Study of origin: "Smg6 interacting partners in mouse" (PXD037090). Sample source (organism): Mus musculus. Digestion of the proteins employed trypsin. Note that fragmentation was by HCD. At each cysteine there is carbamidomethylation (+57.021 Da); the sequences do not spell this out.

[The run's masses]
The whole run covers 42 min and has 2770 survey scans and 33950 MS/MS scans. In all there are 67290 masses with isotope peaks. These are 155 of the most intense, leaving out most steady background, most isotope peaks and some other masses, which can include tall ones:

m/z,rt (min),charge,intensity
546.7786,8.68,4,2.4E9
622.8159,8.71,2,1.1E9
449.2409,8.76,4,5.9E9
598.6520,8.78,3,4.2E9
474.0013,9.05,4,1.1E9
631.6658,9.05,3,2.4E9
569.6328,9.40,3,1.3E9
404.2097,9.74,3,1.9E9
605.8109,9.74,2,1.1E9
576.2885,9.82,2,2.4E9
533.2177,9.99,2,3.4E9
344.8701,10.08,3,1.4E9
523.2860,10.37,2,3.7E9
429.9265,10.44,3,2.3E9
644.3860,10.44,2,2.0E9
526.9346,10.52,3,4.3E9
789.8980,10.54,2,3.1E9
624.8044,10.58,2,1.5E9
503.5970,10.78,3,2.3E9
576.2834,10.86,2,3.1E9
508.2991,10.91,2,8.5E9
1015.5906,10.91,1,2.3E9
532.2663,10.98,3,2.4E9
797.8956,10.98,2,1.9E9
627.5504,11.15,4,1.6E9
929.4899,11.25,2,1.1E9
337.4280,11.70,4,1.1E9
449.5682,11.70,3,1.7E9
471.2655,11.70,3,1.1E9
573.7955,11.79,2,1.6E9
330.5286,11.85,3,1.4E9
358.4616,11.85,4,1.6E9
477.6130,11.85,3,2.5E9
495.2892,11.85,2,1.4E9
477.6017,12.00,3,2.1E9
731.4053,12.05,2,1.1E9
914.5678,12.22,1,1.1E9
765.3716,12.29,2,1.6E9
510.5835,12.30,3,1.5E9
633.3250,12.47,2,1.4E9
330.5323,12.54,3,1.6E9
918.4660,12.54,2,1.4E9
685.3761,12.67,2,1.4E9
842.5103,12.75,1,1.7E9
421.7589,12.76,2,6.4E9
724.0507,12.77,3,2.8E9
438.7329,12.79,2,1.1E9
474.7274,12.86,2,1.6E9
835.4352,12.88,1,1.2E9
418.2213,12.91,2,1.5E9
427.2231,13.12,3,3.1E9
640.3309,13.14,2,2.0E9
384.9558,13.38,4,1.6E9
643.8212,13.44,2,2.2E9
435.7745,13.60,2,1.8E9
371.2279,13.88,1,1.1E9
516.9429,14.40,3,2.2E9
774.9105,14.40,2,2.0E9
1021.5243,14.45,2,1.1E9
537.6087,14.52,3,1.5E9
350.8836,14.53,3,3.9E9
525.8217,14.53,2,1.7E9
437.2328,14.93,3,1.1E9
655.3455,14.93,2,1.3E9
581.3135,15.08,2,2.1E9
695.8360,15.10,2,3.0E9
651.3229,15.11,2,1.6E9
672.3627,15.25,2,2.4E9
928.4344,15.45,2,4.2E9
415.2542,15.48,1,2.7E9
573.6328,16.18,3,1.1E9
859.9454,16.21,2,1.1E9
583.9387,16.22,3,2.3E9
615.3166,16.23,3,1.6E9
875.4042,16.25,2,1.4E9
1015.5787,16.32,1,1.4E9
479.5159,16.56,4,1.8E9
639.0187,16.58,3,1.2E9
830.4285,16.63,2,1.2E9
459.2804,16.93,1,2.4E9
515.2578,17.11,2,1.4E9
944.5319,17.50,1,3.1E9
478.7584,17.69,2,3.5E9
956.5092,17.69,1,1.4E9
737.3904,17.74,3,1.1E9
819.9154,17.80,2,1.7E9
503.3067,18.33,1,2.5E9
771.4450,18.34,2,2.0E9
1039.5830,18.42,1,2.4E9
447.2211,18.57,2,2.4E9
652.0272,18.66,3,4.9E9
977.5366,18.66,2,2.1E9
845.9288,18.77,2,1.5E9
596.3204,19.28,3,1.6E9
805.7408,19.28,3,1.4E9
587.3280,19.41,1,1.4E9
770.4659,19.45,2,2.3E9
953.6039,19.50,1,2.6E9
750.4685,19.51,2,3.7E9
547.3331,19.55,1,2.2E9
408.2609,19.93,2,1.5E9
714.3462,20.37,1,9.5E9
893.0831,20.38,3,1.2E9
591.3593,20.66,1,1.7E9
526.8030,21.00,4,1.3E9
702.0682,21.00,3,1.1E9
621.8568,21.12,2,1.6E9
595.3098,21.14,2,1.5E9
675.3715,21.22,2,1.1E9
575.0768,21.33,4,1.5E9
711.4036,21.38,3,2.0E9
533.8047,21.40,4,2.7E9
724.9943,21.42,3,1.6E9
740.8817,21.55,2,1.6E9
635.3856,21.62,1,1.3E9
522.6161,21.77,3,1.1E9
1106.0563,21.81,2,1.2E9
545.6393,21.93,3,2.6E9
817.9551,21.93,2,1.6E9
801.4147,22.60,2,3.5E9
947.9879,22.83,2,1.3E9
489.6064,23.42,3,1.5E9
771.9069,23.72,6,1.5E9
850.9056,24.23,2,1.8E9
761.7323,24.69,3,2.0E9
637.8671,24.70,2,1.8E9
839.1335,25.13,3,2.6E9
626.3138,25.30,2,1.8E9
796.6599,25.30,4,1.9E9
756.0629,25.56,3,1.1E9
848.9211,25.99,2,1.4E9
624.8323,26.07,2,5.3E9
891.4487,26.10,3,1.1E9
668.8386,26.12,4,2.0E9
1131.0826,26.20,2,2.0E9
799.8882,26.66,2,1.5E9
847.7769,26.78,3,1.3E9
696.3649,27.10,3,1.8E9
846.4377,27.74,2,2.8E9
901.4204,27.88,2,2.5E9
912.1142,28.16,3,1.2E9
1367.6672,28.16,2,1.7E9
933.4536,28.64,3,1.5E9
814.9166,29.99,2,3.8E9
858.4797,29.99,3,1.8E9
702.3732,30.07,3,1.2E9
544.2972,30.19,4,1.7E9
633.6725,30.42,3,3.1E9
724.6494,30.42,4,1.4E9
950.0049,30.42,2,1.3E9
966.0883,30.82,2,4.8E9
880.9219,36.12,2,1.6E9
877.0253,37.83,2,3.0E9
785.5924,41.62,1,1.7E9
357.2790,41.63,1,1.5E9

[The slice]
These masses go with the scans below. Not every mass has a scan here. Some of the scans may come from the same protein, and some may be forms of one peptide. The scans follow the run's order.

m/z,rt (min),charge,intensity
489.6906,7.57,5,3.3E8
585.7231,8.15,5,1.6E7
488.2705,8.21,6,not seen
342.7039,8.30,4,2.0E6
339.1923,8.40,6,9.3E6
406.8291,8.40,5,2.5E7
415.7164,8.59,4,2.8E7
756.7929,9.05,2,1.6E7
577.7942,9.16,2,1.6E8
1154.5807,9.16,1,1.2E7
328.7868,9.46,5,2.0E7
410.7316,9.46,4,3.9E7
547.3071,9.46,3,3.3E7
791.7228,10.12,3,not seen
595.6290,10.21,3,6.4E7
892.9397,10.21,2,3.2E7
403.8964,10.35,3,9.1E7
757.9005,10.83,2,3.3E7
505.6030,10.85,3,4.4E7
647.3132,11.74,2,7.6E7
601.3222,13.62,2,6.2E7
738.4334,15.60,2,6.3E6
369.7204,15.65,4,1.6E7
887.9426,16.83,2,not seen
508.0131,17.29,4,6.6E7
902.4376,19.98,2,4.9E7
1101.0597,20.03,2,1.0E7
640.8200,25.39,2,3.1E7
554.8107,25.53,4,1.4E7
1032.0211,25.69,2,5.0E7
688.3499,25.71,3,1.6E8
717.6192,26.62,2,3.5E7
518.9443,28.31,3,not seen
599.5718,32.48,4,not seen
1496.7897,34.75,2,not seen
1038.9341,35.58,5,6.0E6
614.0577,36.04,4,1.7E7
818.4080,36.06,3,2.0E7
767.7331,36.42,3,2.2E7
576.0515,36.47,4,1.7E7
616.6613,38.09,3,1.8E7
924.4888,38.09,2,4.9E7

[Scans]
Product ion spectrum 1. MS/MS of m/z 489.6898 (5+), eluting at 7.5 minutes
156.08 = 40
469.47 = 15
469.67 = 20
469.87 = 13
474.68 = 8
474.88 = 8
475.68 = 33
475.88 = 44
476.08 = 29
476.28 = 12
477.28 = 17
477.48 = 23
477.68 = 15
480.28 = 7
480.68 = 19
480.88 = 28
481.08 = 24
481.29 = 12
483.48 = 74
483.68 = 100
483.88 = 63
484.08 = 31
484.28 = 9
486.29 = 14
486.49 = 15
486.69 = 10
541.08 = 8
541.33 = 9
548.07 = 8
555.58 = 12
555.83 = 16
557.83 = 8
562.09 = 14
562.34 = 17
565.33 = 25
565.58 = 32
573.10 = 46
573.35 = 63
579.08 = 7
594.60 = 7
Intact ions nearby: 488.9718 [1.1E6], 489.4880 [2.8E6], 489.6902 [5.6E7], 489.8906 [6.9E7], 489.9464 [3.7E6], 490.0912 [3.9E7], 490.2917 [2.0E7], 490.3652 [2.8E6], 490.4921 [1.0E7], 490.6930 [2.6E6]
Match: no confident match

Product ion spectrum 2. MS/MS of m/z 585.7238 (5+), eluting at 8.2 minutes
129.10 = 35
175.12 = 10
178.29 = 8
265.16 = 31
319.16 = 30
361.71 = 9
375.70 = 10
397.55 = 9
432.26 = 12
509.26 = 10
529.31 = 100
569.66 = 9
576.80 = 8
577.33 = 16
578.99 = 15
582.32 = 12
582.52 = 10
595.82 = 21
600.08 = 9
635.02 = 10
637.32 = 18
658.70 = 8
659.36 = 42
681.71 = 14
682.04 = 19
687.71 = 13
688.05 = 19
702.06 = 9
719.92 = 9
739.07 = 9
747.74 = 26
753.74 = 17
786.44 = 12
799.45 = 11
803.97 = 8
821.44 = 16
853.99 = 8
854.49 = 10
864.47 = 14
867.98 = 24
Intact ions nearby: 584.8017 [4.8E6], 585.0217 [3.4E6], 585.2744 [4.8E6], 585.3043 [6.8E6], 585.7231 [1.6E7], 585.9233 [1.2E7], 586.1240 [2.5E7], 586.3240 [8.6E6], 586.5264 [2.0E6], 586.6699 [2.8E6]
Match: RGHSAQIAKPIRPGQHPAASPTHPGTVR
Estimated probability: 99%
Protein: Kinesin-1 heavy chain (Kif5b, Q61768)
Matched peaks:
- y1, 175.12
- y4, 432.26
- y5, 529.31
- y5++, 265.16
- y8, 864.47
- y12++, 595.82
- y12+++, 397.55
- y19+++, 659.36
- y20+++, 702.06
- b5, 509.26
- b6, 637.32
- b6++, 319.16
- b7++, 375.70
- b8, 821.44
- b16++, 867.98
- b16+++, 578.99
- b18+++, 635.02
- b19+++, 658.70
- b20+++, 687.71
- b22+++, 753.74
- precursor-NH3^5, 582.32
- precursor-NH3^5 isotope, 582.52
- b20+++ isotope, 688.05

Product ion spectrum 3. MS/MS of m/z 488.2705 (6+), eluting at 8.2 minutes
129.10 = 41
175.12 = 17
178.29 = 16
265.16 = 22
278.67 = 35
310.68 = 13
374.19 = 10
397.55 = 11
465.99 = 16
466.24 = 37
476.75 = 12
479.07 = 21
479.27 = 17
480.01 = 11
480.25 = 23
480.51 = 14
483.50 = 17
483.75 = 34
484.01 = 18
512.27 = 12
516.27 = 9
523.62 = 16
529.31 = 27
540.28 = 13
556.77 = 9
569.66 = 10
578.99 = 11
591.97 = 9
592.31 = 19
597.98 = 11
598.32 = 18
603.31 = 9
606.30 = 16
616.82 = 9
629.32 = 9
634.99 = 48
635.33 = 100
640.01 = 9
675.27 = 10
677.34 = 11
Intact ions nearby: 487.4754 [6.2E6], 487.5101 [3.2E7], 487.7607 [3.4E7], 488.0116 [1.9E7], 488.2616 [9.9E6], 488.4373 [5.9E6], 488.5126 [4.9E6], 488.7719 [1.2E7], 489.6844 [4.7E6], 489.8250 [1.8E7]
The same neutral mass as scan 2, in a different charge state and at about the same time. Shared peaks include scan 2's b16+++, y1, y5, y5++ and y12+++.
Match: RGHSAQIAKPIRPGQHPAASPTHPGTVR
Estimated probability: 60%
Protein: Kinesin-1 heavy chain (Kif5b, Q61768), if the peptide is right
Matched peaks:
- y1, 175.12
- y5, 529.31
- y5++, 265.16
- y12+++, 397.55
- b16+++, 578.99

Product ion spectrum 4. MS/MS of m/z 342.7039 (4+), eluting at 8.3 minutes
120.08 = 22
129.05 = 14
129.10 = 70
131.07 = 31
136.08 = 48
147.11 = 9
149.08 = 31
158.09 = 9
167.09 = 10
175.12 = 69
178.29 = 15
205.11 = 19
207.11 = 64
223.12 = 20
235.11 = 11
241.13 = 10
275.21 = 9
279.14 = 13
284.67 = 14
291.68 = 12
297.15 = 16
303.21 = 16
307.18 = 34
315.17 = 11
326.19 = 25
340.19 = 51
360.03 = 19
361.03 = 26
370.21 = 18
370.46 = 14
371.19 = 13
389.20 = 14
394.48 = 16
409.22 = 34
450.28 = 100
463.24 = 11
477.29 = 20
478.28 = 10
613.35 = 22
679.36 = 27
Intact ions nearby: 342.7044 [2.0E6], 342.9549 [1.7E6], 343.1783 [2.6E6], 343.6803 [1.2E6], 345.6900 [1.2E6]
Match: HRVTGQIVAMKK
Estimated probability: 90%
Protein: Cyclin-dependent kinase 1 (Cdk1, P11440)
Matched peaks:
- y1, 147.11
- y2, 275.21
- y4, 477.29
- b6, 679.36
- b6++, 340.19
- y1-H2O, 129.10

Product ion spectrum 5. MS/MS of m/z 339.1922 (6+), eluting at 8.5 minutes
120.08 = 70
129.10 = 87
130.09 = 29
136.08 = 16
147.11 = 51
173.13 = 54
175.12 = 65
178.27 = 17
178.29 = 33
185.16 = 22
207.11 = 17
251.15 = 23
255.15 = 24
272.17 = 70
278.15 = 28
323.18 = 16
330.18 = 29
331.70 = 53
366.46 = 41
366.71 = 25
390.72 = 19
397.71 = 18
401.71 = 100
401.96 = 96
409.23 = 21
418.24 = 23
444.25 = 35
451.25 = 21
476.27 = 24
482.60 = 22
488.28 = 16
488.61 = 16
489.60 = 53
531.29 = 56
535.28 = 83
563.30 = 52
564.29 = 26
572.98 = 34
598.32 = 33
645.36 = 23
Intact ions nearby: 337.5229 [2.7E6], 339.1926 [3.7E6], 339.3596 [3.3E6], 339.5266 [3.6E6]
Match: TVILHDRPEVAHPRHPR
Estimated probability: 99%
Protein: SAFB-like transcription modulator (Sltm, Q8CH25)
Matched peaks:
- y1, 175.12
- y2, 272.17
- y3, 409.23
- y5++, 331.70
- y10++, 598.32
- y11+++, 451.25
- y12+++, 489.60
- y13+++, 535.28
- y14+++, 572.98
- b7++, 418.24
- b9++, 531.29
- y2-NH3, 255.15
- y5-NH3, 645.36
- y5-NH3++, 323.18
- a2, 173.13
- int(LH), 251.15

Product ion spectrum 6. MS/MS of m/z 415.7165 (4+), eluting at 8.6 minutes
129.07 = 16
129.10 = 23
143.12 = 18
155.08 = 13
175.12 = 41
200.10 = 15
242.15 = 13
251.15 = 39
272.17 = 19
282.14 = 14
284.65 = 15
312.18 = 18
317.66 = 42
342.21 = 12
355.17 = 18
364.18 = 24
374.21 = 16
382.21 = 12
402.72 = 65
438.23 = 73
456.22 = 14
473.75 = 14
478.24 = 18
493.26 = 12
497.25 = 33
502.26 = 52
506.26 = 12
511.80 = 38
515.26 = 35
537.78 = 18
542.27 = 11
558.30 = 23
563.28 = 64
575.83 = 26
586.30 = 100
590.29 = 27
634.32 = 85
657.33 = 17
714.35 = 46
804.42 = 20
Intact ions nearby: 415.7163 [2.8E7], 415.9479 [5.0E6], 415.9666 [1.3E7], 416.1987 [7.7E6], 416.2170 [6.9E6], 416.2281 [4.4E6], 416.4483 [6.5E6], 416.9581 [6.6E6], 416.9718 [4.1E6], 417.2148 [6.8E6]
Match: DRAATAAGAAGLAGGHHR
Estimated probability: 99%
Protein: General transcription factor IIE subunit 1 (Gtf2e1, Q9D0D5)
Matched peaks:
- y1, 175.12
- y2, 312.18
- y4, 506.26
- y5, 563.28
- y5++, 282.14
- y6, 634.32
- y6++, 317.66
- y7++, 374.21
- y8, 804.42
- y8++, 402.72
- y9++, 438.23
- y10++, 473.75
- y11++, 502.26
- y12++, 537.78
- b5, 515.26
- b6, 586.30
- b7, 657.33
- b8, 714.35
- b5-H2O, 497.25
- b6-H2O++, 284.65
- a6, 558.30
- int(AG), 129.07
- int(AAG), 200.10
- int(AGL), 242.15

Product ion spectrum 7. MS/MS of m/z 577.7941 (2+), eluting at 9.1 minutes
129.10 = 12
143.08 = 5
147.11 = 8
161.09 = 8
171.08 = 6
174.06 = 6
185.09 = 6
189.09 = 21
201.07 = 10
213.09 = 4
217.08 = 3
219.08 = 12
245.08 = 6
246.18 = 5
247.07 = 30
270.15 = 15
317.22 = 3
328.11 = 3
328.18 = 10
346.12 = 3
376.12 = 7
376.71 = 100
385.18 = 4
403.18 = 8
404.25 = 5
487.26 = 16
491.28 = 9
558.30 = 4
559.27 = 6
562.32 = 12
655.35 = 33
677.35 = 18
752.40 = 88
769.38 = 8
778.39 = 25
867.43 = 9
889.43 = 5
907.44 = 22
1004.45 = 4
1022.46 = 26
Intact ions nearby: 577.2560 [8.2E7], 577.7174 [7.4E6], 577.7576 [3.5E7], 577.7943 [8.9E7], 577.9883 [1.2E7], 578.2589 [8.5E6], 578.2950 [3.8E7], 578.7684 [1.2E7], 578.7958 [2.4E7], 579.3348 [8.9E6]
Match: STVDPPAPSAGR
Estimated probability: 99%
Protein: T-complex protein 1 subunit eta (Cct7, P80313)
Matched peaks:
- y5, 487.26
- y6, 558.30
- y7, 655.35
- y7++, 328.18
- y8, 752.40
- y8++, 376.71
- y9, 867.43
- b2, 189.09
- b4, 403.18
- b2-H2O, 171.08
- b3-H2O, 270.15
- b4-H2O, 385.18
- a2, 161.09
- int(PS), 185.09
- int(DP), 213.09
Likely co-fragmented peptide: MDETDASSAVK (2+, m/z 577.26): y1 147.11, y2 246.18, b2 247.07, y3 317.22, b3 376.12, y4 404.25, y5 491.28, y6 562.32, y7 677.35, y8 778.39, y9 907.44, y10 1022.46

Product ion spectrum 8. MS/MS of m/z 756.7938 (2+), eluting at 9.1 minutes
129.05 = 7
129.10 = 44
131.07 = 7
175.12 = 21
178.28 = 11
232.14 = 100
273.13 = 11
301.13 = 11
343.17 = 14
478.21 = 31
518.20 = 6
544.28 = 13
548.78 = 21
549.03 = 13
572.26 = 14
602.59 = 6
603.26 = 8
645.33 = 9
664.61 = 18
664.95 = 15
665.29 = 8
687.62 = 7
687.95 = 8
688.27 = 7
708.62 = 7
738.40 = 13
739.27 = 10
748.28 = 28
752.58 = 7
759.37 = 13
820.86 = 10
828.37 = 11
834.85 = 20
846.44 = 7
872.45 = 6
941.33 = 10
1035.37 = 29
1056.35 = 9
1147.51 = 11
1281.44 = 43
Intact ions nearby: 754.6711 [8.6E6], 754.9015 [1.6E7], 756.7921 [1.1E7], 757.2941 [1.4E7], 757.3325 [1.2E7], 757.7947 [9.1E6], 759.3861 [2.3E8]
Match: HYRDCMGDMDGR
Estimated probability: 99%
Protein: ADP-ribosylhydrolase ARH1 (Adprh, P54923)
Matched peaks:
- y1, 175.12
- y2, 232.14
- y4, 478.21
- y8, 941.33
- y9, 1056.35
- b2, 301.13
- b4, 572.26
- b8, 1035.37
- b8++, 518.20
- b10, 1281.44
- a2, 273.13
- precursor-NH3++, 748.28

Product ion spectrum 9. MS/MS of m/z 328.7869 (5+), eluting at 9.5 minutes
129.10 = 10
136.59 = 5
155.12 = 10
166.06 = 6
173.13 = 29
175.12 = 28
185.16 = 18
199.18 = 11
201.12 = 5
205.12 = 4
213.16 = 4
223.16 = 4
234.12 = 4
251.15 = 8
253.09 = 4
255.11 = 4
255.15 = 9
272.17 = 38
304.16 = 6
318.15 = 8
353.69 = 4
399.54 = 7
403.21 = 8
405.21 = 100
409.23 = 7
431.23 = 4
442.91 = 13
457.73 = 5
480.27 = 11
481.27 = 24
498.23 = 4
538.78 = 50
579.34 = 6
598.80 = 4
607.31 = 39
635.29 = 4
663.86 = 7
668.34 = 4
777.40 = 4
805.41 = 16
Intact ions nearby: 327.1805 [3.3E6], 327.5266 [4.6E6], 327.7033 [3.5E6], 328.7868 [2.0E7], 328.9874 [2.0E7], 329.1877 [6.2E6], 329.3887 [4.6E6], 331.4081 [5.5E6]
Compared with scan 5, this peptide measures about 390.21 Da lighter. Shared peaks include scan 5's y1, y2 and y3. Moved by the same mass, divided by the ion's charge: scan 5's y5++ to 136.59 (y2++ here), y13+++ to 405.21 (y10+++ here), y14+++ to 442.91 (y11+++ here).
Match: TVILHDRPEVAHPR
Estimated probability: 99%
Protein: SAFB-like transcription modulator (Sltm, Q8CH25)
Matched peaks:
- y1, 175.12
- y2, 272.17
- y2++, 136.59
- y3, 409.23
- y3++, 205.12
- y4, 480.27
- y5, 579.34
- y8++, 481.27
- y9++, 538.78
- y10++, 607.31
- y10+++, 405.21
- y11++, 663.86
- y11+++, 442.91
- b2, 201.12
- y2-NH3, 255.15
- y10-NH3++, 598.80
- a2, 173.13
- int(VI-CO), 185.16
- int(VI), 213.16
- int(LH-CO), 223.16
- int(LH), 251.15
- int(HD), 253.09
- int(DRPE), 498.23

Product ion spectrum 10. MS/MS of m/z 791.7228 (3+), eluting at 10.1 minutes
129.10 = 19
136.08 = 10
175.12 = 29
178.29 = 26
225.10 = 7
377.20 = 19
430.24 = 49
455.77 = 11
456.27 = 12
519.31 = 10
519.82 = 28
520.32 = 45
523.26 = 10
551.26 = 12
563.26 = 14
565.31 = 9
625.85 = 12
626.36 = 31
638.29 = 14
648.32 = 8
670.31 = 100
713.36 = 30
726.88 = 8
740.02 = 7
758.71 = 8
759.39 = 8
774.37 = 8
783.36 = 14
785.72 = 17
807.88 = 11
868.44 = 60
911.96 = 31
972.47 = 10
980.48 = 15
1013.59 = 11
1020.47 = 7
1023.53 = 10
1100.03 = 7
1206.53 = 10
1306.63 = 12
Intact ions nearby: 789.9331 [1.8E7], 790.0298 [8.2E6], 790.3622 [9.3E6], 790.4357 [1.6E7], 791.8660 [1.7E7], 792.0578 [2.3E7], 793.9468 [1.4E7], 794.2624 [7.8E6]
Match: VGGAEHSPASQPSLARDPADSPAR
Estimated probability: 90%
Protein: Lipase maturation factor 1 (Lmf1, Q3U3R4)
Matched peaks:
- y1, 175.12
- y4, 430.24
- y7, 713.36
- y17++, 868.44
- y18++, 911.96
- y19++, 980.48
- b6, 551.26
- b7, 638.29
- b20++, 972.47
- b23++, 1100.03
- a2, 129.10
- a6, 523.26
- precursor-H2O+++, 785.72

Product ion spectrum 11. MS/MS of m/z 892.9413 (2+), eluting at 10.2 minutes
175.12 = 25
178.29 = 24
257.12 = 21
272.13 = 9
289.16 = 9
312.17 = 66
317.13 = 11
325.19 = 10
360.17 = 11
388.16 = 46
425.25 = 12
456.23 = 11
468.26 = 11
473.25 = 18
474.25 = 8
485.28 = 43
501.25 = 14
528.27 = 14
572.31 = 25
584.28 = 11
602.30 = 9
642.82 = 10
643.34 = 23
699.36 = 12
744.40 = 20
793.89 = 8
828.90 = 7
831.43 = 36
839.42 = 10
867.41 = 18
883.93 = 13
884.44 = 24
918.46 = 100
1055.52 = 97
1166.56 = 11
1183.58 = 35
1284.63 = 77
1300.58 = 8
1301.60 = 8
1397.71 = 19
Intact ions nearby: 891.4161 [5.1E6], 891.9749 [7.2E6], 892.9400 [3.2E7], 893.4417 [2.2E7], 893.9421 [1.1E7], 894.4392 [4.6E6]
Match: AGAGMITQHSSTASPVNR
Estimated probability: 99%
Protein: SAFB-like transcription modulator (Sltm, Q8CH25)
Matched peaks:
- y1, 175.12
- y2, 289.16
- y4, 485.28
- y5, 572.31
- y7, 744.40
- y8, 831.43
- y9, 918.46
- y10, 1055.52
- y10++, 528.27
- y11, 1183.58
- y12, 1284.63
- y12++, 642.82
- y13, 1397.71
- y13++, 699.36
- y16++, 828.90
- b4, 257.12
- b5, 388.16
- b6, 501.25
- b7, 602.30
- b9, 867.41
- y2-NH3, 272.13
- y4-NH3, 468.26
- b7-H2O, 584.28
- a5, 360.17
- a6, 473.25
- a9, 839.42
- precursor-H2O++, 883.93
- int(GAGM), 317.13
- precursor-H2O++ isotope, 884.44

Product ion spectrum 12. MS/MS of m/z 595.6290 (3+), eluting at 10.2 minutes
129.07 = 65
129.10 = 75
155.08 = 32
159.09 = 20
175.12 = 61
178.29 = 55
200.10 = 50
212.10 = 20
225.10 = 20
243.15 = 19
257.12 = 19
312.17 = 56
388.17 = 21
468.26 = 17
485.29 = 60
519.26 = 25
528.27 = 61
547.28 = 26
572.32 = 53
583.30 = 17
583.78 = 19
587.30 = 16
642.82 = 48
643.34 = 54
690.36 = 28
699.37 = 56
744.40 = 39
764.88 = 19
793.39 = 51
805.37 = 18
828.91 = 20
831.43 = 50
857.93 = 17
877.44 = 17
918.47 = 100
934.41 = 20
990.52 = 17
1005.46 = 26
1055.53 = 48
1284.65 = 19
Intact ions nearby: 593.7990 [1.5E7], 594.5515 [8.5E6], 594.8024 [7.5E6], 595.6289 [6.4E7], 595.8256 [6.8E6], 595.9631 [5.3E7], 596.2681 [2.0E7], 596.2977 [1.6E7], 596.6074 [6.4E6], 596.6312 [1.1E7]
Same neutral mass as scan 11, at another charge and at about the same time. Shared peaks include scan 11's y8, y9, y10, y10++, y12, y12++, y13++ and y16++.
Match: AGAGMITQHSSTASPVNR
Estimated probability: 99%
Protein: SAFB-like transcription modulator (Sltm, Q8CH25)
Matched peaks:
- y1, 175.12
- y4, 485.29
- y4++, 243.15
- y5, 572.32
- y7, 744.40
- y8, 831.43
- y9, 918.47
- y10, 1055.53
- y10++, 528.27
- y12, 1284.65
- y12++, 642.82
- y13++, 699.37
- y14++, 764.88
- y15++, 793.39
- y16++, 828.91
- b2, 129.07
- b3, 200.10
- b4, 257.12
- b5, 388.17
- y4-NH3, 468.26
- y10-H2O++, 519.26
- y11-H2O++, 583.30
- y11-NH3++, 583.78
- y13-H2O++, 690.36
- int(HS), 225.10

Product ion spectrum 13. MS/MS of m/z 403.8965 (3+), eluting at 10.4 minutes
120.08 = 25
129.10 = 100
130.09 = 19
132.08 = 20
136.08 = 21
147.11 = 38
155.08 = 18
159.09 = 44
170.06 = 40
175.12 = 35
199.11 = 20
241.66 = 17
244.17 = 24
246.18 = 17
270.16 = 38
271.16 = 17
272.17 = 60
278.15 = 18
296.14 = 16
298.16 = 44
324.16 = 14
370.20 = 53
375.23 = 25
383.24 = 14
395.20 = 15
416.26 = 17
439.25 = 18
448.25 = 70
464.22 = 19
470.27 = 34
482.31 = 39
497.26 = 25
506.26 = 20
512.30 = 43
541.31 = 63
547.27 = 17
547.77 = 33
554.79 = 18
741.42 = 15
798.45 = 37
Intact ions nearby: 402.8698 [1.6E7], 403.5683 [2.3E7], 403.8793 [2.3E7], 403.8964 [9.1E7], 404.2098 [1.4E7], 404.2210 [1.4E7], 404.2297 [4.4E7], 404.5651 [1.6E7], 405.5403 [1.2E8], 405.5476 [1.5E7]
Match: WKPGSLASHVK
Estimated probability: 99%
Protein: Cyclin-dependent kinase 1 (Cdk1, P11440)
Matched peaks:
- y1, 147.11
- y2, 246.18
- y3, 383.24
- y4, 470.27
- y5, 541.31
- y5++, 271.16
- y7, 741.42
- y8, 798.45
- y9++, 448.25
- y10++, 512.30
- y1-H2O, 129.10
- y1-NH3, 130.09
- y9-H2O++, 439.25
- b2-NH3, 298.16
- b3-NH3, 395.20
- int(PG), 155.08
- int(ASH), 296.14
- int(SHV), 324.16
- immonium W, 159.09

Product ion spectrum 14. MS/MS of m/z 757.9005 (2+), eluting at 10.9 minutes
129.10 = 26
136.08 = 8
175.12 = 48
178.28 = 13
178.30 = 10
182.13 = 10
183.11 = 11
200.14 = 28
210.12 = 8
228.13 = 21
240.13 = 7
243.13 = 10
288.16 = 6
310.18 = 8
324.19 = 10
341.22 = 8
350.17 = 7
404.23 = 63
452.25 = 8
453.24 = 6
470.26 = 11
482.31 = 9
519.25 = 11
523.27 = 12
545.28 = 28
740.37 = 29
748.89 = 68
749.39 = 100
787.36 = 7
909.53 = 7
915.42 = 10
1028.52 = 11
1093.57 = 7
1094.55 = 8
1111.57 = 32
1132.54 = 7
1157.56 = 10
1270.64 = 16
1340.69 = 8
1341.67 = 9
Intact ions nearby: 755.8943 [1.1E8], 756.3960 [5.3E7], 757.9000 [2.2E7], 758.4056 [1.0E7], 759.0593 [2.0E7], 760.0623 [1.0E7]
Match: QVLEIQREDTQR
Estimated probability: 99%
Protein: Lipase maturation factor 1 (Lmf1, Q3U3R4)
Matched peaks:
- y1, 175.12
- y3, 404.23
- y4, 519.25
- y8++, 523.27
- b2, 228.13
- b3, 341.22
- b4, 470.26
- b9, 1111.57
- b11, 1340.69
- y6-NH3, 787.36
- y7-NH3, 915.42
- y9-NH3, 1157.56
- y10-NH3, 1270.64
- b2-H2O, 210.12
- b3-NH3, 324.19
- b4-H2O, 452.25
- b4-NH3, 453.24
- b9-H2O, 1093.57
- b9-NH3, 1094.55
- a2, 200.14
- precursor-H2O++, 748.89
- precursor-NH3++, 749.39
- int(LE), 243.13

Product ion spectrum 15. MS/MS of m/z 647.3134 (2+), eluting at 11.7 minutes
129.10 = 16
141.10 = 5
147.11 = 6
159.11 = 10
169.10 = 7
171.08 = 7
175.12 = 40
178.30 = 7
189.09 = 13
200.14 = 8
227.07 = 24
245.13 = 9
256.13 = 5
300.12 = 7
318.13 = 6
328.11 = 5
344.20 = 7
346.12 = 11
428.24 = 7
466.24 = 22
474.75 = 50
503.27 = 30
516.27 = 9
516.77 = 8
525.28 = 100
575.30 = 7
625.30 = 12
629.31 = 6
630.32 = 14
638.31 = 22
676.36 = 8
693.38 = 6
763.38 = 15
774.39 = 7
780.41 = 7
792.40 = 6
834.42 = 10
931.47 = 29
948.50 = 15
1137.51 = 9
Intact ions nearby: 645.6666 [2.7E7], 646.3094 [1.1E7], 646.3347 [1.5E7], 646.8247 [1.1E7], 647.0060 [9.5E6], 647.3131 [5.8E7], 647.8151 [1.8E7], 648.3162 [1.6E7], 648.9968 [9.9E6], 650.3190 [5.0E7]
Match: (ac)-SDTPASTFGGRR
Estimated probability: 90%
Protein: Coagulation factor XIII A chain (F13a1, Q8BH61)
Matched peaks:
- y1, 175.12
- y6, 693.38
- y7, 780.41
- y9, 948.50
- y9++, 474.75
- y10++, 525.28
- b3, 346.12
- y4-NH3, 428.24
- y5-NH3, 575.30
- y6-NH3, 676.36
- y7-NH3, 763.38
- y8-NH3, 834.42
- y9-NH3, 931.47
- y9-NH3++, 466.24
- y10-H2O++, 516.27
- y10-NH3++, 516.77
- b2-H2O, 227.07
- b3-H2O, 328.11
- a3, 318.13
- precursor-H2O++, 638.31
- int(PA-CO), 141.10
- int(PA), 169.10
- int(ST-H2O), 171.08
- int(ST), 189.09
- int(PAS), 256.13

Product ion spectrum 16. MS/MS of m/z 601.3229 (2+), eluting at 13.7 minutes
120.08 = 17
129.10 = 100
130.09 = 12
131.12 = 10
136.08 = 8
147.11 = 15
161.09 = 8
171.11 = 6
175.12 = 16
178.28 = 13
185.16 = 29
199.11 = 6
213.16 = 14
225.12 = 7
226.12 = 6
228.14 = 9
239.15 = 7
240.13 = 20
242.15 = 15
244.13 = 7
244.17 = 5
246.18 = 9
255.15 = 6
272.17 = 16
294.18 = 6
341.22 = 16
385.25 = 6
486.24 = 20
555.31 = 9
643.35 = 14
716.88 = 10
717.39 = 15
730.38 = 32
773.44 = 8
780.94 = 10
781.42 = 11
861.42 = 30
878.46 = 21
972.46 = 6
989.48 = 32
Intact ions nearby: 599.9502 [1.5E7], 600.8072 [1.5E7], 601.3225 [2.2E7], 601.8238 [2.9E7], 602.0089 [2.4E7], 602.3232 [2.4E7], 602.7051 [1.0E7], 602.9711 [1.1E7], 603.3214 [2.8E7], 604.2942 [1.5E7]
Match: IVQMSGNSLPR
Estimated probability: 99%
Protein: SAFB-like transcription modulator (Sltm, Q8CH25)
Matched peaks:
- y1, 175.12
- y2, 272.17
- y3, 385.25
- y6, 643.35
- y7, 730.38
- y8, 861.42
- y9, 989.48
- b2, 213.16
- b3, 341.22
- y2-NH3, 255.15
- y9-NH3, 972.46
- y9-H2O++, 486.24
- a2, 185.16

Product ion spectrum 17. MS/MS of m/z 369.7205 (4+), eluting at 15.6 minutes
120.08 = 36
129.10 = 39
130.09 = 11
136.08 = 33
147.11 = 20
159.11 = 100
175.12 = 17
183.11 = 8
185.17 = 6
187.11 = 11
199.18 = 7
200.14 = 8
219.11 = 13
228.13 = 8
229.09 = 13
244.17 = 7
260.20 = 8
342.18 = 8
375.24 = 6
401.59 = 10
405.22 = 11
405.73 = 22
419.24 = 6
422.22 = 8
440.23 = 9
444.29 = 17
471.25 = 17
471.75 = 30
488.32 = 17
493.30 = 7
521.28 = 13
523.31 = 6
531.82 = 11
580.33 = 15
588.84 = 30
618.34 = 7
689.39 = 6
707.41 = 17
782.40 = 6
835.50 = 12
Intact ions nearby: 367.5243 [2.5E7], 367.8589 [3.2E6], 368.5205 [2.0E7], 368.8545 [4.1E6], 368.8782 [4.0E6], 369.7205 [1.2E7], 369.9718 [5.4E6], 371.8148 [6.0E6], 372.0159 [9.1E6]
Match: SVLNNLKGDKFIK
Estimated probability: 99%
Protein: General transcription factor IIE subunit 1 (Gtf2e1, Q9D0D5)
Matched peaks:
- y1, 147.11
- y2, 260.20
- y6, 707.41
- y7, 835.50
- y9++, 531.82
- y10++, 588.84
- b2, 187.11
- y1-H2O, 129.10
- y1-NH3, 130.09
- y6-H2O, 689.39
- y9-NH3++, 523.31
- y10-NH3++, 580.33
- b8-NH3++, 405.22
- a2, 159.11
- int(LN-CO), 200.14
- int(LN), 228.13
- int(NN), 229.09
- int(LNN), 342.18
- immonium F, 120.08

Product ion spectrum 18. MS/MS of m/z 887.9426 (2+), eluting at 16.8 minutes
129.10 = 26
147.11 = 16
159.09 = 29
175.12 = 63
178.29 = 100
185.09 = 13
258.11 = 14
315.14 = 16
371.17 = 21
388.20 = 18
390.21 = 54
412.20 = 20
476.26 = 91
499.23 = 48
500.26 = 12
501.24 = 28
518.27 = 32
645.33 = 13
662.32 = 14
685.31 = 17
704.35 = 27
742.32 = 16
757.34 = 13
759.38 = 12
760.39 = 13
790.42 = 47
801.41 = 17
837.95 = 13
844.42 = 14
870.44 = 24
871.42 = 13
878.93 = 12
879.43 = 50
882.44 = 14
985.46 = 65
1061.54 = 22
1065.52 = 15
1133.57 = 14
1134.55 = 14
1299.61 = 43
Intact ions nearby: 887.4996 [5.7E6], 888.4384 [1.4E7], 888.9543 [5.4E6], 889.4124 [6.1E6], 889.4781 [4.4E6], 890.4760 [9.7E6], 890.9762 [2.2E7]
Match: AGEVERDLDKADGMIR
Estimated probability: 99%
Protein: Plectin (Plec, Q9QXS1)
Matched peaks:
- y1, 175.12
- y4, 476.26
- y6, 662.32
- y7, 790.42
- y10, 1133.57
- y11++, 645.33
- y13++, 759.38
- b3, 258.11
- b7, 757.34
- b8, 870.44
- b9, 985.46
- b12, 1299.61
- precursor-H2O++, 878.93
- precursor-NH3++, 879.43

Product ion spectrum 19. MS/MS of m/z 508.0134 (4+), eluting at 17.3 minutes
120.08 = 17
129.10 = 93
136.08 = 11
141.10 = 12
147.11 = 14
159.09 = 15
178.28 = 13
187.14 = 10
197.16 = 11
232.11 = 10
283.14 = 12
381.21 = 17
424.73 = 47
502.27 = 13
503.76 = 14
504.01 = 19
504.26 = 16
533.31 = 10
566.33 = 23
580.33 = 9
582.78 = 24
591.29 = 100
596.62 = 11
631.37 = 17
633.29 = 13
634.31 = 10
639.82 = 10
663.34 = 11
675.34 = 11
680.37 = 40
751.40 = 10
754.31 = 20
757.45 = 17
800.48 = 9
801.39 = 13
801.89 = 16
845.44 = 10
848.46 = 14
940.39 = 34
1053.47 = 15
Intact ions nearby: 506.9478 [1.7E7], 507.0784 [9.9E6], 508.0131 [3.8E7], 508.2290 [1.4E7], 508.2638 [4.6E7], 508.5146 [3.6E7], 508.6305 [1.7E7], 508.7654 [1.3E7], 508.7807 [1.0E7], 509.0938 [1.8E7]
Match: KLEGGQQVGM(ox)HSRGTQTAK
Estimated probability: 85%
Protein: Serine/threonine-protein kinase Nek9 (Nek9, Q8K1R7)
Matched peaks:
- y1, 147.11
- y7++, 381.21
- y8, 848.46
- y8++, 424.73
- y15++, 801.39
- y17+++, 596.62
- y18+++, 634.31
- b11++, 591.29
- y1-H2O, 129.10
- b11-NH3++, 582.78
- precursor-NH3++++, 503.76
- precursor-NH3++++ isotope, 504.01
- precursor-NH3++++ 2nd isotope, 504.26
- y15++ isotope, 801.89

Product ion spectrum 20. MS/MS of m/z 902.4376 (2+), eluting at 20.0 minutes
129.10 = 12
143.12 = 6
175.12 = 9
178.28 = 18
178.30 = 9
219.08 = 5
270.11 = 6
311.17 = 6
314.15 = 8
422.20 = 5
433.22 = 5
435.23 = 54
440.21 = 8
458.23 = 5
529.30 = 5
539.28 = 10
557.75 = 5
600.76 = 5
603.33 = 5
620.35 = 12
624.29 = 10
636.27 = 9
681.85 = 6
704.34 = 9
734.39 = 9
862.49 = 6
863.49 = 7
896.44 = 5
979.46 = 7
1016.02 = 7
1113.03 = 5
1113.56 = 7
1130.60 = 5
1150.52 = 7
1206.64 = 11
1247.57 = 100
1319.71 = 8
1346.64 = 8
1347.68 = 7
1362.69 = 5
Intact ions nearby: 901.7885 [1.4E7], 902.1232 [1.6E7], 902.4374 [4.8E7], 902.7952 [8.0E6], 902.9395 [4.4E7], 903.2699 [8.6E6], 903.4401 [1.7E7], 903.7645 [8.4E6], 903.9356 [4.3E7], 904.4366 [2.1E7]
Match: GLGTEVPGNFQGPDPYR
Estimated probability: 90%
Protein: Transmembrane protein 205 (Tmem205, Q91XE8)
Matched peaks:
- y1, 175.12
- y3, 435.23
- y6, 704.34
- y8, 979.46
- y10, 1150.52
- y11, 1247.57
- y11++, 624.29
- y12, 1346.64
- b5, 458.23
- b4-H2O, 311.17
- b5-H2O, 440.21
- b6-H2O, 539.28
- a2, 143.12
- int(GPD), 270.11

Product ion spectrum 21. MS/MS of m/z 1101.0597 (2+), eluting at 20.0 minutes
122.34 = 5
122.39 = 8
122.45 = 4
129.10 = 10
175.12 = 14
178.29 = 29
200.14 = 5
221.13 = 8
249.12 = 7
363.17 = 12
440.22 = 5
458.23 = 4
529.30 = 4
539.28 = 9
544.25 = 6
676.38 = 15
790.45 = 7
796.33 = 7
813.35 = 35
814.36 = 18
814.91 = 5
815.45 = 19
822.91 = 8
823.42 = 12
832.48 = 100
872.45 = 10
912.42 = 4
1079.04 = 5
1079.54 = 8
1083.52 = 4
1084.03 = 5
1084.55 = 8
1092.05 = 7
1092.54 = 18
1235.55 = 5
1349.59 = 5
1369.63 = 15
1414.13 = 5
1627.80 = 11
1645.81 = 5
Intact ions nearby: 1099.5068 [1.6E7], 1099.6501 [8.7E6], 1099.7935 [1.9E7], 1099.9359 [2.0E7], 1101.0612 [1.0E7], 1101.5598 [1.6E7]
Relative to scan 20, this peptide measures about 397.24 Da heavier. The peaks in common include that scan's b5 and y1. Shifted by that mass, divided by the ion's charge: that scan's y3 to 832.48 (y6 here), y11++ to 822.91 (y14++ here).
Match: GLGTEVPGNFQGPDPYRQLR
Estimated probability: 60%
Protein: Transmembrane protein 205 (Tmem205, Q91XE8), if the peptide is right
Matched peaks:
- y1, 175.12
- y6, 832.48
- y14++, 822.91
- y15++, 872.45
- b5, 458.23
- b14, 1369.63
- y6-NH3, 815.45
- y9-NH3, 1084.55
- y14-NH3, 1627.80
- b5-H2O, 440.22
- b6-H2O, 539.28
- b11-NH3, 1083.52
- a3, 200.14
- precursor-H2O++, 1092.05
- precursor-NH3++, 1092.54
- int(PGNFQ), 544.25
- y14++ isotope, 823.42

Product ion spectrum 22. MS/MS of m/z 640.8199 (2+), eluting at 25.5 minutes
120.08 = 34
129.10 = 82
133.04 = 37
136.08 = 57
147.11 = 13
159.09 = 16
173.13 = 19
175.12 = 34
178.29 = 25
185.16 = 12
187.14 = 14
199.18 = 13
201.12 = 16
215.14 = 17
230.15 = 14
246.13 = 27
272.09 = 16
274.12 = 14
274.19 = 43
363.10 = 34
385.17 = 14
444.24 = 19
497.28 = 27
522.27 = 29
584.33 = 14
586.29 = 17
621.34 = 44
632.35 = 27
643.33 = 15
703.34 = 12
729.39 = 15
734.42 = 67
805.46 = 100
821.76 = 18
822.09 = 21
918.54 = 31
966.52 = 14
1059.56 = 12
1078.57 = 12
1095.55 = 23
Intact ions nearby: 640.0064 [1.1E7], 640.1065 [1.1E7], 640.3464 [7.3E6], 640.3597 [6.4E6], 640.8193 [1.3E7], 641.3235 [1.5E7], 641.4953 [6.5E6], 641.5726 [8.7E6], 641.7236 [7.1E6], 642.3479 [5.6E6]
Match: SDCLALVEAFR
Estimated probability: 99%
Protein: ATP-dependent RNA helicase TDRD9 (Tdrd9, Q14BI7)
Matched peaks:
- y1, 175.12
- y4, 522.27
- y5, 621.34
- y6, 734.42
- y7, 805.46
- y8, 918.54
- y9, 1078.57
- b3, 363.10
- immonium F, 120.08
- immonium C(cam), 133.04

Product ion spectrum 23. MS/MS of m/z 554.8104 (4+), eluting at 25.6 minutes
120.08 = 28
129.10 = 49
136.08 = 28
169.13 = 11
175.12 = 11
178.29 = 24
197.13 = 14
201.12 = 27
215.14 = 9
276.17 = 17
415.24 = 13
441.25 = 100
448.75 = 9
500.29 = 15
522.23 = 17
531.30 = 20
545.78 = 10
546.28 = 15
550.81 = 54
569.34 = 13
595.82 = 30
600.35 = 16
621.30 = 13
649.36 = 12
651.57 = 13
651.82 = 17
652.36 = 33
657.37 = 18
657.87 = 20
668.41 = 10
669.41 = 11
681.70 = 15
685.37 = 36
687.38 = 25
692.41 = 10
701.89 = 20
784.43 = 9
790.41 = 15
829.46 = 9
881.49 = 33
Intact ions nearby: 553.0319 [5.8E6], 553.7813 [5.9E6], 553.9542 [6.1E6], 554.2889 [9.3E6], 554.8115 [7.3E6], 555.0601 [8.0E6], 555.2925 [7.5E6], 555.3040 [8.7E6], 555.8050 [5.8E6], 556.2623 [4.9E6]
Match: GVNLKDYLNVTAVHLFKER
Estimated probability: 99%
Protein: Coagulation factor XIII A chain (F13a1, Q8BH61)
Matched peaks:
- y1, 175.12
- y5, 692.41
- y6, 829.46
- y6++, 415.24
- y8++, 500.29
- y9++, 550.81
- y10++, 600.35
- y11++, 657.37
- y17+++, 687.38
- b7, 790.41
- a2, 129.10
- immonium F, 120.08
- immonium Y, 136.08
- y11++ isotope, 657.87

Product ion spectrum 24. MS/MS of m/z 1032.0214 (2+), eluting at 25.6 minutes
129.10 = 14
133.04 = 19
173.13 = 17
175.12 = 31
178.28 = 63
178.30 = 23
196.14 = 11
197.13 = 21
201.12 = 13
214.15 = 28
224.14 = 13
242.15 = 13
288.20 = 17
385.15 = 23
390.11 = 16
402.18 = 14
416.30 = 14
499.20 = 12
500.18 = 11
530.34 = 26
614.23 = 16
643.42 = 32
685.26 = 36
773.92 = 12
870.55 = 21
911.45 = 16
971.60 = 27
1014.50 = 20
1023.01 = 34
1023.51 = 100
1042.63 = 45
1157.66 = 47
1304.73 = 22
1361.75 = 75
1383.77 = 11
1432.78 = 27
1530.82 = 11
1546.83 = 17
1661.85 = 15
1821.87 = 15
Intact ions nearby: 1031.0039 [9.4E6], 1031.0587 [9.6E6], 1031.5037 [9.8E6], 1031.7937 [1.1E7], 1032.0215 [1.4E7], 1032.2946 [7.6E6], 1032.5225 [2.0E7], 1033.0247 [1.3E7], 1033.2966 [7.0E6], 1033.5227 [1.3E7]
Match: QLCDNAGFDATNILNKLR
Estimated probability: 99%
Protein: T-complex protein 1 subunit eta (Cct7, P80313)
Matched peaks:
- y1, 175.12
- y2, 288.20
- y3, 416.30
- y4, 530.34
- y5, 643.42
- y7, 870.55
- y8, 971.60
- y9, 1042.63
- y10, 1157.66
- y11, 1304.73
- y12, 1361.75
- y13, 1432.78
- y14, 1546.83
- y14++, 773.92
- y15, 1661.85
- y16, 1821.87
- y16++, 911.45
- b2, 242.15
- b3, 402.18
- b2-H2O, 224.14
- b3-NH3, 385.15
- b4-H2O, 499.20
- b4-NH3, 500.18
- b5-NH3, 614.23
- b6-NH3, 685.26
- a2, 214.15
- precursor-H2O++, 1023.01
- precursor-NH3++, 1023.51
- int(CDN), 390.11
- immonium C(cam), 133.04

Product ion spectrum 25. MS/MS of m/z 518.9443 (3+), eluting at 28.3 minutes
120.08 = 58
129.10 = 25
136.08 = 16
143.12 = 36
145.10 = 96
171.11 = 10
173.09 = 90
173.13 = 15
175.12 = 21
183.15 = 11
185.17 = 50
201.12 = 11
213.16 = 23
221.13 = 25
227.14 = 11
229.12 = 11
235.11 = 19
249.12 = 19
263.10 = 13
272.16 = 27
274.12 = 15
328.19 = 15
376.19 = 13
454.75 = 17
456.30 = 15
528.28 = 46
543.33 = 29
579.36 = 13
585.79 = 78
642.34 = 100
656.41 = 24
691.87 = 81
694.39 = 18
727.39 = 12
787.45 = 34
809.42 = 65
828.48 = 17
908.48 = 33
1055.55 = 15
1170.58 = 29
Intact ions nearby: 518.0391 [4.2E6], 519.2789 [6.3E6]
Match: TAVLDFVDDYLKR
Estimated probability: 99%
Protein: Syntaxin-18 (Stx18, Q8VDS8)
Matched peaks:
- y1, 175.12
- y4, 579.36
- y5, 694.39
- y6, 809.42
- y7, 908.48
- y7++, 454.75
- y8, 1055.55
- y8++, 528.28
- y9, 1170.58
- y9++, 585.79
- y10++, 642.34
- y11++, 691.87
- y12++, 727.39
- b2, 173.09
- b3, 272.16
- a2, 145.10
- int(AV-CO), 143.12
- int(AV), 171.11
- int(VL-CO), 185.17
- int(LD-CO), 201.12
- int(VL), 213.16
- int(LD), 229.12
- int(DF-CO), 235.11
- int(DF), 263.10
- int(VLD), 328.19
- int(LDF), 376.19
- immonium F, 120.08
- immonium Y, 136.08

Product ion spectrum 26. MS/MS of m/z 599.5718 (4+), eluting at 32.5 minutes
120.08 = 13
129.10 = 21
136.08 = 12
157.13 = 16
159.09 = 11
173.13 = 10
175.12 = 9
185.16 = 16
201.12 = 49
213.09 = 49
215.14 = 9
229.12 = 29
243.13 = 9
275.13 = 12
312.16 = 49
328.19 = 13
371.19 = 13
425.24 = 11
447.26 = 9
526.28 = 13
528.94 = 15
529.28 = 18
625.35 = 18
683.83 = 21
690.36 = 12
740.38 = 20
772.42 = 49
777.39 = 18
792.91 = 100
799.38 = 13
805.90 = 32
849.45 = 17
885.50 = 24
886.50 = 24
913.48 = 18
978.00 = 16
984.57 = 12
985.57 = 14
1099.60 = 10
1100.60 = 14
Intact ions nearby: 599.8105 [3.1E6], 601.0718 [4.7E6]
Match: DLVLEQIPEIWDRLERENK
Estimated probability: 90%
Protein: Zinc finger MYND domain-containing protein 10 (Zmynd10, Q99ML0)
Matched peaks:
- y12++, 792.91
- y12+++, 528.94
- y13++, 849.45
- y14++, 913.48
- y15++, 978.00
- b2, 229.12
- b3, 328.19
- y1-H2O, 129.10
- y4-NH3, 529.28
- a2, 201.12
- int(LEQ), 371.19
- immonium W, 159.09

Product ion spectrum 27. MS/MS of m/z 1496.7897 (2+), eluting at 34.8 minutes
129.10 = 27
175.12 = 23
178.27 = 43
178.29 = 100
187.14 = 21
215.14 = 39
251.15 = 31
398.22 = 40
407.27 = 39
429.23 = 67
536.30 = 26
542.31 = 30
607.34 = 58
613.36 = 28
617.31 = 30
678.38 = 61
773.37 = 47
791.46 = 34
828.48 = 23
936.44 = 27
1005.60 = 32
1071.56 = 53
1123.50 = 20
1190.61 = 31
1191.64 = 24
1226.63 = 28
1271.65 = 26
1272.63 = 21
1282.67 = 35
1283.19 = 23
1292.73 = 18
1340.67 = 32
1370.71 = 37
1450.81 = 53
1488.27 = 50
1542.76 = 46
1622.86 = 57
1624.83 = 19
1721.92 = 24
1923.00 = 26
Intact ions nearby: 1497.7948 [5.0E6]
Match: TLVDIAKSQDAEVGDGTTSVTLLAAEFLK
Estimated probability: 99%
Protein: T-complex protein 1 subunit eta (Cct7, P80313)
Matched peaks:
- y3, 407.27
- y4, 536.30
- y5, 607.34
- y6, 678.38
- y7, 791.46
- y9, 1005.60
- y12, 1292.73
- y14, 1450.81
- y16, 1622.86
- y17, 1721.92
- y23++, 1190.61
- y25++, 1282.67
- b2, 215.14
- b4, 429.23
- b5, 542.31
- b6, 613.36
- b8, 828.48
- b10, 1071.56
- b12, 1271.65
- b13, 1370.71
- b15, 1542.76
- y1-H2O, 129.10
- b19-NH3++, 936.44
- a2, 187.14
- precursor-NH3++, 1488.27

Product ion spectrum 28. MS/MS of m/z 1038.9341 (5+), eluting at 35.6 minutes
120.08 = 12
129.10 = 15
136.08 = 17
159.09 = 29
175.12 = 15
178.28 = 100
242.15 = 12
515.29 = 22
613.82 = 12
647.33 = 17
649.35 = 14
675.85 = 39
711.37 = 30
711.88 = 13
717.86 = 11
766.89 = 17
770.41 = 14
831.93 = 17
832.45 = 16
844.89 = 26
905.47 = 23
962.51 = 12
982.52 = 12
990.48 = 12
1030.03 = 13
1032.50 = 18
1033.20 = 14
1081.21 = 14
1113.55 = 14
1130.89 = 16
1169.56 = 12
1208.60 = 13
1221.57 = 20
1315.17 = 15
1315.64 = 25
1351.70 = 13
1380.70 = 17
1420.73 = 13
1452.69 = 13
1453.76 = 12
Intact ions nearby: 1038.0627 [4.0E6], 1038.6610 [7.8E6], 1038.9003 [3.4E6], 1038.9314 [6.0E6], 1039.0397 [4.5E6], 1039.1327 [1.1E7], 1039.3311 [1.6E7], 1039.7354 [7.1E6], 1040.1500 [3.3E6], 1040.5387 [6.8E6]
Match: no peptide assigned

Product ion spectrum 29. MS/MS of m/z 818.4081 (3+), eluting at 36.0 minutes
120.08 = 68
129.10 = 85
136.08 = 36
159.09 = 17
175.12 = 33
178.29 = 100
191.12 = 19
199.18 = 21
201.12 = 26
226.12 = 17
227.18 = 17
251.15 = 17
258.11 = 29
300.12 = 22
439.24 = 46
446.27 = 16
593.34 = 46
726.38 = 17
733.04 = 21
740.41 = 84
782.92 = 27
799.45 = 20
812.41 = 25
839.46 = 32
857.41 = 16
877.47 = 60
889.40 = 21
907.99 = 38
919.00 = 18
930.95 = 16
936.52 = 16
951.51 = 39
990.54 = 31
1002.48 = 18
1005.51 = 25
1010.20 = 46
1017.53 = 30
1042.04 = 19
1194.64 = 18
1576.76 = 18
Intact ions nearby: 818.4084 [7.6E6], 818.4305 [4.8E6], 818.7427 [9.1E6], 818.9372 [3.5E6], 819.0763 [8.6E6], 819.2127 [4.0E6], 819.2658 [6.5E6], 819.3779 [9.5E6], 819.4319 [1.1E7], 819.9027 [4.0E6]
Match: AGEYMSHLLEQGFLHFFVTAR
Estimated probability: 99%
Protein: Coagulation factor XIII A chain (F13a1, Q8BH61)
Matched peaks:
- y1, 175.12
- y4, 446.27
- y5, 593.34
- y6, 740.41
- y7, 877.47
- y7++, 439.24
- y8, 990.54
- y10, 1194.64
- y12++, 726.38
- y13++, 782.92
- y14++, 839.46
- y15++, 907.99
- y16++, 951.51
- b3, 258.11
- b8, 889.40
- b9, 1002.48
- b14, 1576.76
- b15++, 857.41
- b16++, 930.95
- precursor-H2O+++, 812.41
- int(LL-CO), 199.18
- int(VT), 201.12
- int(LL), 227.18
- int(HL), 251.15
- immonium F, 120.08
- immonium Y, 136.08

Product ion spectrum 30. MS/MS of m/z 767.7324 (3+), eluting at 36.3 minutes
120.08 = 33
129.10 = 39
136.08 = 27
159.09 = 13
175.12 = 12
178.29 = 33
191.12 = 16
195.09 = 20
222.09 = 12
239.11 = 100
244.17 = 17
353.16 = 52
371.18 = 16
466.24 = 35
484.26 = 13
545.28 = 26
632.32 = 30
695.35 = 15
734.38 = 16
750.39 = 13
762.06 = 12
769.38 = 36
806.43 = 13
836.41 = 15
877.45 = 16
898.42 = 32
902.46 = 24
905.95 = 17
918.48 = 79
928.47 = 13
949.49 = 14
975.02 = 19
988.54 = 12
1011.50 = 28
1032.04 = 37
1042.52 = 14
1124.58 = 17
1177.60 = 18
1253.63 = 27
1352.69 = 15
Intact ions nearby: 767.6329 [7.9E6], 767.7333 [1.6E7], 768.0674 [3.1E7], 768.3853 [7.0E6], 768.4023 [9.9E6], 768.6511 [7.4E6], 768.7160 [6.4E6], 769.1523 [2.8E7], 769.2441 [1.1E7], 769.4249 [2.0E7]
Match: THNLPCLLVELLEHSPWSR
Estimated probability: 99%
Protein: Zinc finger MYND domain-containing protein 10 (Zmynd10, Q99ML0)
Matched peaks:
- y1, 175.12
- y4, 545.28
- y5, 632.32
- y6, 769.38
- y7, 898.42
- y8, 1011.50
- y9, 1124.58
- y10, 1253.63
- y11, 1352.69
- y15++, 918.48
- y16++, 975.02
- y17++, 1032.04
- b2, 239.11
- b3, 353.16
- b4, 466.24
- b7, 836.41
- b8, 949.49
- b10, 1177.60
- precursor-NH3+++, 762.06
- int(LPC), 371.18
- int(LPCL), 484.26
- immonium W, 159.09

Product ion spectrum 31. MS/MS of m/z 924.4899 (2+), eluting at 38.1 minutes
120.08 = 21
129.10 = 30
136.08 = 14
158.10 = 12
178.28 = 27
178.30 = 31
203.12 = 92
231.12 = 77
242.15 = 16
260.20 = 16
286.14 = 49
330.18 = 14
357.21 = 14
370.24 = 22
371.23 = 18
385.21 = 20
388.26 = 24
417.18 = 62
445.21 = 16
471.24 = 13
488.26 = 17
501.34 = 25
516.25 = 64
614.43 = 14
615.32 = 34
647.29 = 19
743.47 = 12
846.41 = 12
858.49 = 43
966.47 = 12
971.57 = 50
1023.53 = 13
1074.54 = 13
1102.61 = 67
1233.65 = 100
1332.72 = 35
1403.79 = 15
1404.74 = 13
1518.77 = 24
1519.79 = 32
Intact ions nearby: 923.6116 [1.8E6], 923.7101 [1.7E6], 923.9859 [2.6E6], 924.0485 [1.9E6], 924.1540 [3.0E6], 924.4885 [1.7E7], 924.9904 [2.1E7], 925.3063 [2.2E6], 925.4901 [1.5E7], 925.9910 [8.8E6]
Match: MVVDAVMMLDELLQLK
Estimated probability: 99%
Protein: T-complex protein 1 subunit eta (Cct7, P80313)
Matched peaks:
- y2, 260.20
- y3, 388.26
- y4, 501.34
- y5, 614.43
- y6, 743.47
- y7, 858.49
- y8, 971.57
- y9, 1102.61
- y10, 1233.65
- y11, 1332.72
- y13, 1518.77
- b2, 231.12
- b3, 330.18
- b4, 445.21
- b5, 516.25
- b6, 615.32
- y1-H2O, 129.10
- y3-H2O, 370.24
- y3-NH3, 371.23
- a2, 203.12
- a5, 488.26
- int(LQ), 242.15
- int(VDA), 286.14
- int(VVDA), 385.21
- int(DAVM), 417.18

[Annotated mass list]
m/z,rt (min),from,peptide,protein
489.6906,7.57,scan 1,unknown,-
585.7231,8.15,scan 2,RGHSAQIAKPIRPGQHPAASPTHPGTVR,Kif5b
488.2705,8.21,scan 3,RGHSAQIAKPIRPGQHPAASPTHPGTVR (uncertain),"Kif5b, if the peptide is right"
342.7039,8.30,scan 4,HRVTGQIVAMKK,Cdk1
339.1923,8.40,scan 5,TVILHDRPEVAHPRHPR,Sltm
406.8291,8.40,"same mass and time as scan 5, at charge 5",TVILHDRPEVAHPRHPR,Sltm
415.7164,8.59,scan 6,DRAATAAGAAGLAGGHHR,Gtf2e1
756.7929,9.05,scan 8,HYRDCMGDMDGR,Adprh
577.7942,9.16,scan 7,STVDPPAPSAGR,Cct7
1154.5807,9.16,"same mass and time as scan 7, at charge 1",STVDPPAPSAGR,Cct7
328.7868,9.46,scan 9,TVILHDRPEVAHPR,Sltm
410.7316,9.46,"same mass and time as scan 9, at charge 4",TVILHDRPEVAHPR,Sltm
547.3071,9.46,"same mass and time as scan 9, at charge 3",TVILHDRPEVAHPR,Sltm
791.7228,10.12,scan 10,VGGAEHSPASQPSLARDPADSPAR,Lmf1
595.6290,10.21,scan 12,AGAGMITQHSSTASPVNR,Sltm
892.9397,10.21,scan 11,AGAGMITQHSSTASPVNR,Sltm
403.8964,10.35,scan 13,WKPGSLASHVK,Cdk1
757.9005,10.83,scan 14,QVLEIQREDTQR,Lmf1
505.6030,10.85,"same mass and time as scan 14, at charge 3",QVLEIQREDTQR,Lmf1
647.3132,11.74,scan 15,(ac)-SDTPASTFGGRR,F13a1
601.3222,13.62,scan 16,IVQMSGNSLPR,Sltm
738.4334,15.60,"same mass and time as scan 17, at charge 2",SVLNNLKGDKFIK,Gtf2e1
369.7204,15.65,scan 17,SVLNNLKGDKFIK,Gtf2e1
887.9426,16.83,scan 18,AGEVERDLDKADGMIR,Plec
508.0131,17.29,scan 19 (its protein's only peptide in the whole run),KLEGGQQVGM(ox)HSRGTQTAK,Nek9 (rests on one peptide)
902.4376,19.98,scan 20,GLGTEVPGNFQGPDPYR,Tmem205
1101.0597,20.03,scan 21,GLGTEVPGNFQGPDPYRQLR (uncertain),"Tmem205, if the peptide is right"
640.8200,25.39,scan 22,SDCLALVEAFR,Tdrd9
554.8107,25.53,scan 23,GVNLKDYLNVTAVHLFKER,F13a1
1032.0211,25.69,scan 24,QLCDNAGFDATNILNKLR,Cct7
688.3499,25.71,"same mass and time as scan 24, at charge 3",QLCDNAGFDATNILNKLR,Cct7
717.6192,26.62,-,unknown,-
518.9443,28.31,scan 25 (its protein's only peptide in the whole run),TAVLDFVDDYLKR,Stx18 (rests on one peptide)
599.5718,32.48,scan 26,DLVLEQIPEIWDRLERENK,Zmynd10
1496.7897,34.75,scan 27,TLVDIAKSQDAEVGDGTTSVTLLAAEFLK,Cct7
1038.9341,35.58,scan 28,unknown,-
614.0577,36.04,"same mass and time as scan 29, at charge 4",AGEYMSHLLEQGFLHFFVTAR,F13a1
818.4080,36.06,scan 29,AGEYMSHLLEQGFLHFFVTAR,F13a1
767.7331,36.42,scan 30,THNLPCLLVELLEHSPWSR,Zmynd10
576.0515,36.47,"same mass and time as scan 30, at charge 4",THNLPCLLVELLEHSPWSR,Zmynd10
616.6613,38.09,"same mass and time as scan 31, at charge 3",MVVDAVMMLDELLQLK,Cct7
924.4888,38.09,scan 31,MVVDAVMMLDELLQLK,Cct7

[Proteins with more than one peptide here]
- Scans 4 and 13: 2 peptides of Cyclin-dependent kinase 1 (Cdk1, P11440). These scans cover residues 23-34 and 244-254 of its 297 residues.
- Scans 5, 9, 11, 12 and 16: 4 peptides of SAFB-like transcription modulator (Sltm, Q8CH25). These scans cover residues 852-868 and 986-1014 of its 1031 residues.
- Scans 6 and 17: 2 peptides of General transcription factor IIE subunit 1 (Gtf2e1, Q9D0D5). These scans cover residues 61-73 and 219-236 of its 440 residues.
- Scans 7, 24, 27 and 31: 4 peptides of T-complex protein 1 subunit eta (Cct7, P80313). These scans cover residues 78-106, 178-193, 448-465 and 525-536 of its 544 residues.
- Scans 10 and 14: 2 peptides of Lipase maturation factor 1 (Lmf1, Q3U3R4). These scans cover residues 20-43 and 342-353 of its 574 residues.
- Scans 15, 23 and 29: 3 peptides of Coagulation factor XIII A chain (F13a1, Q8BH61). These scans cover residues 2-13, 39-57 and 592-612 of its 732 residues.
- Scans 26 and 30: 2 peptides of Zinc finger MYND domain-containing protein 10 (Zmynd10, Q99ML0). These scans cover residues 212-230 and 328-346 of its 440 residues.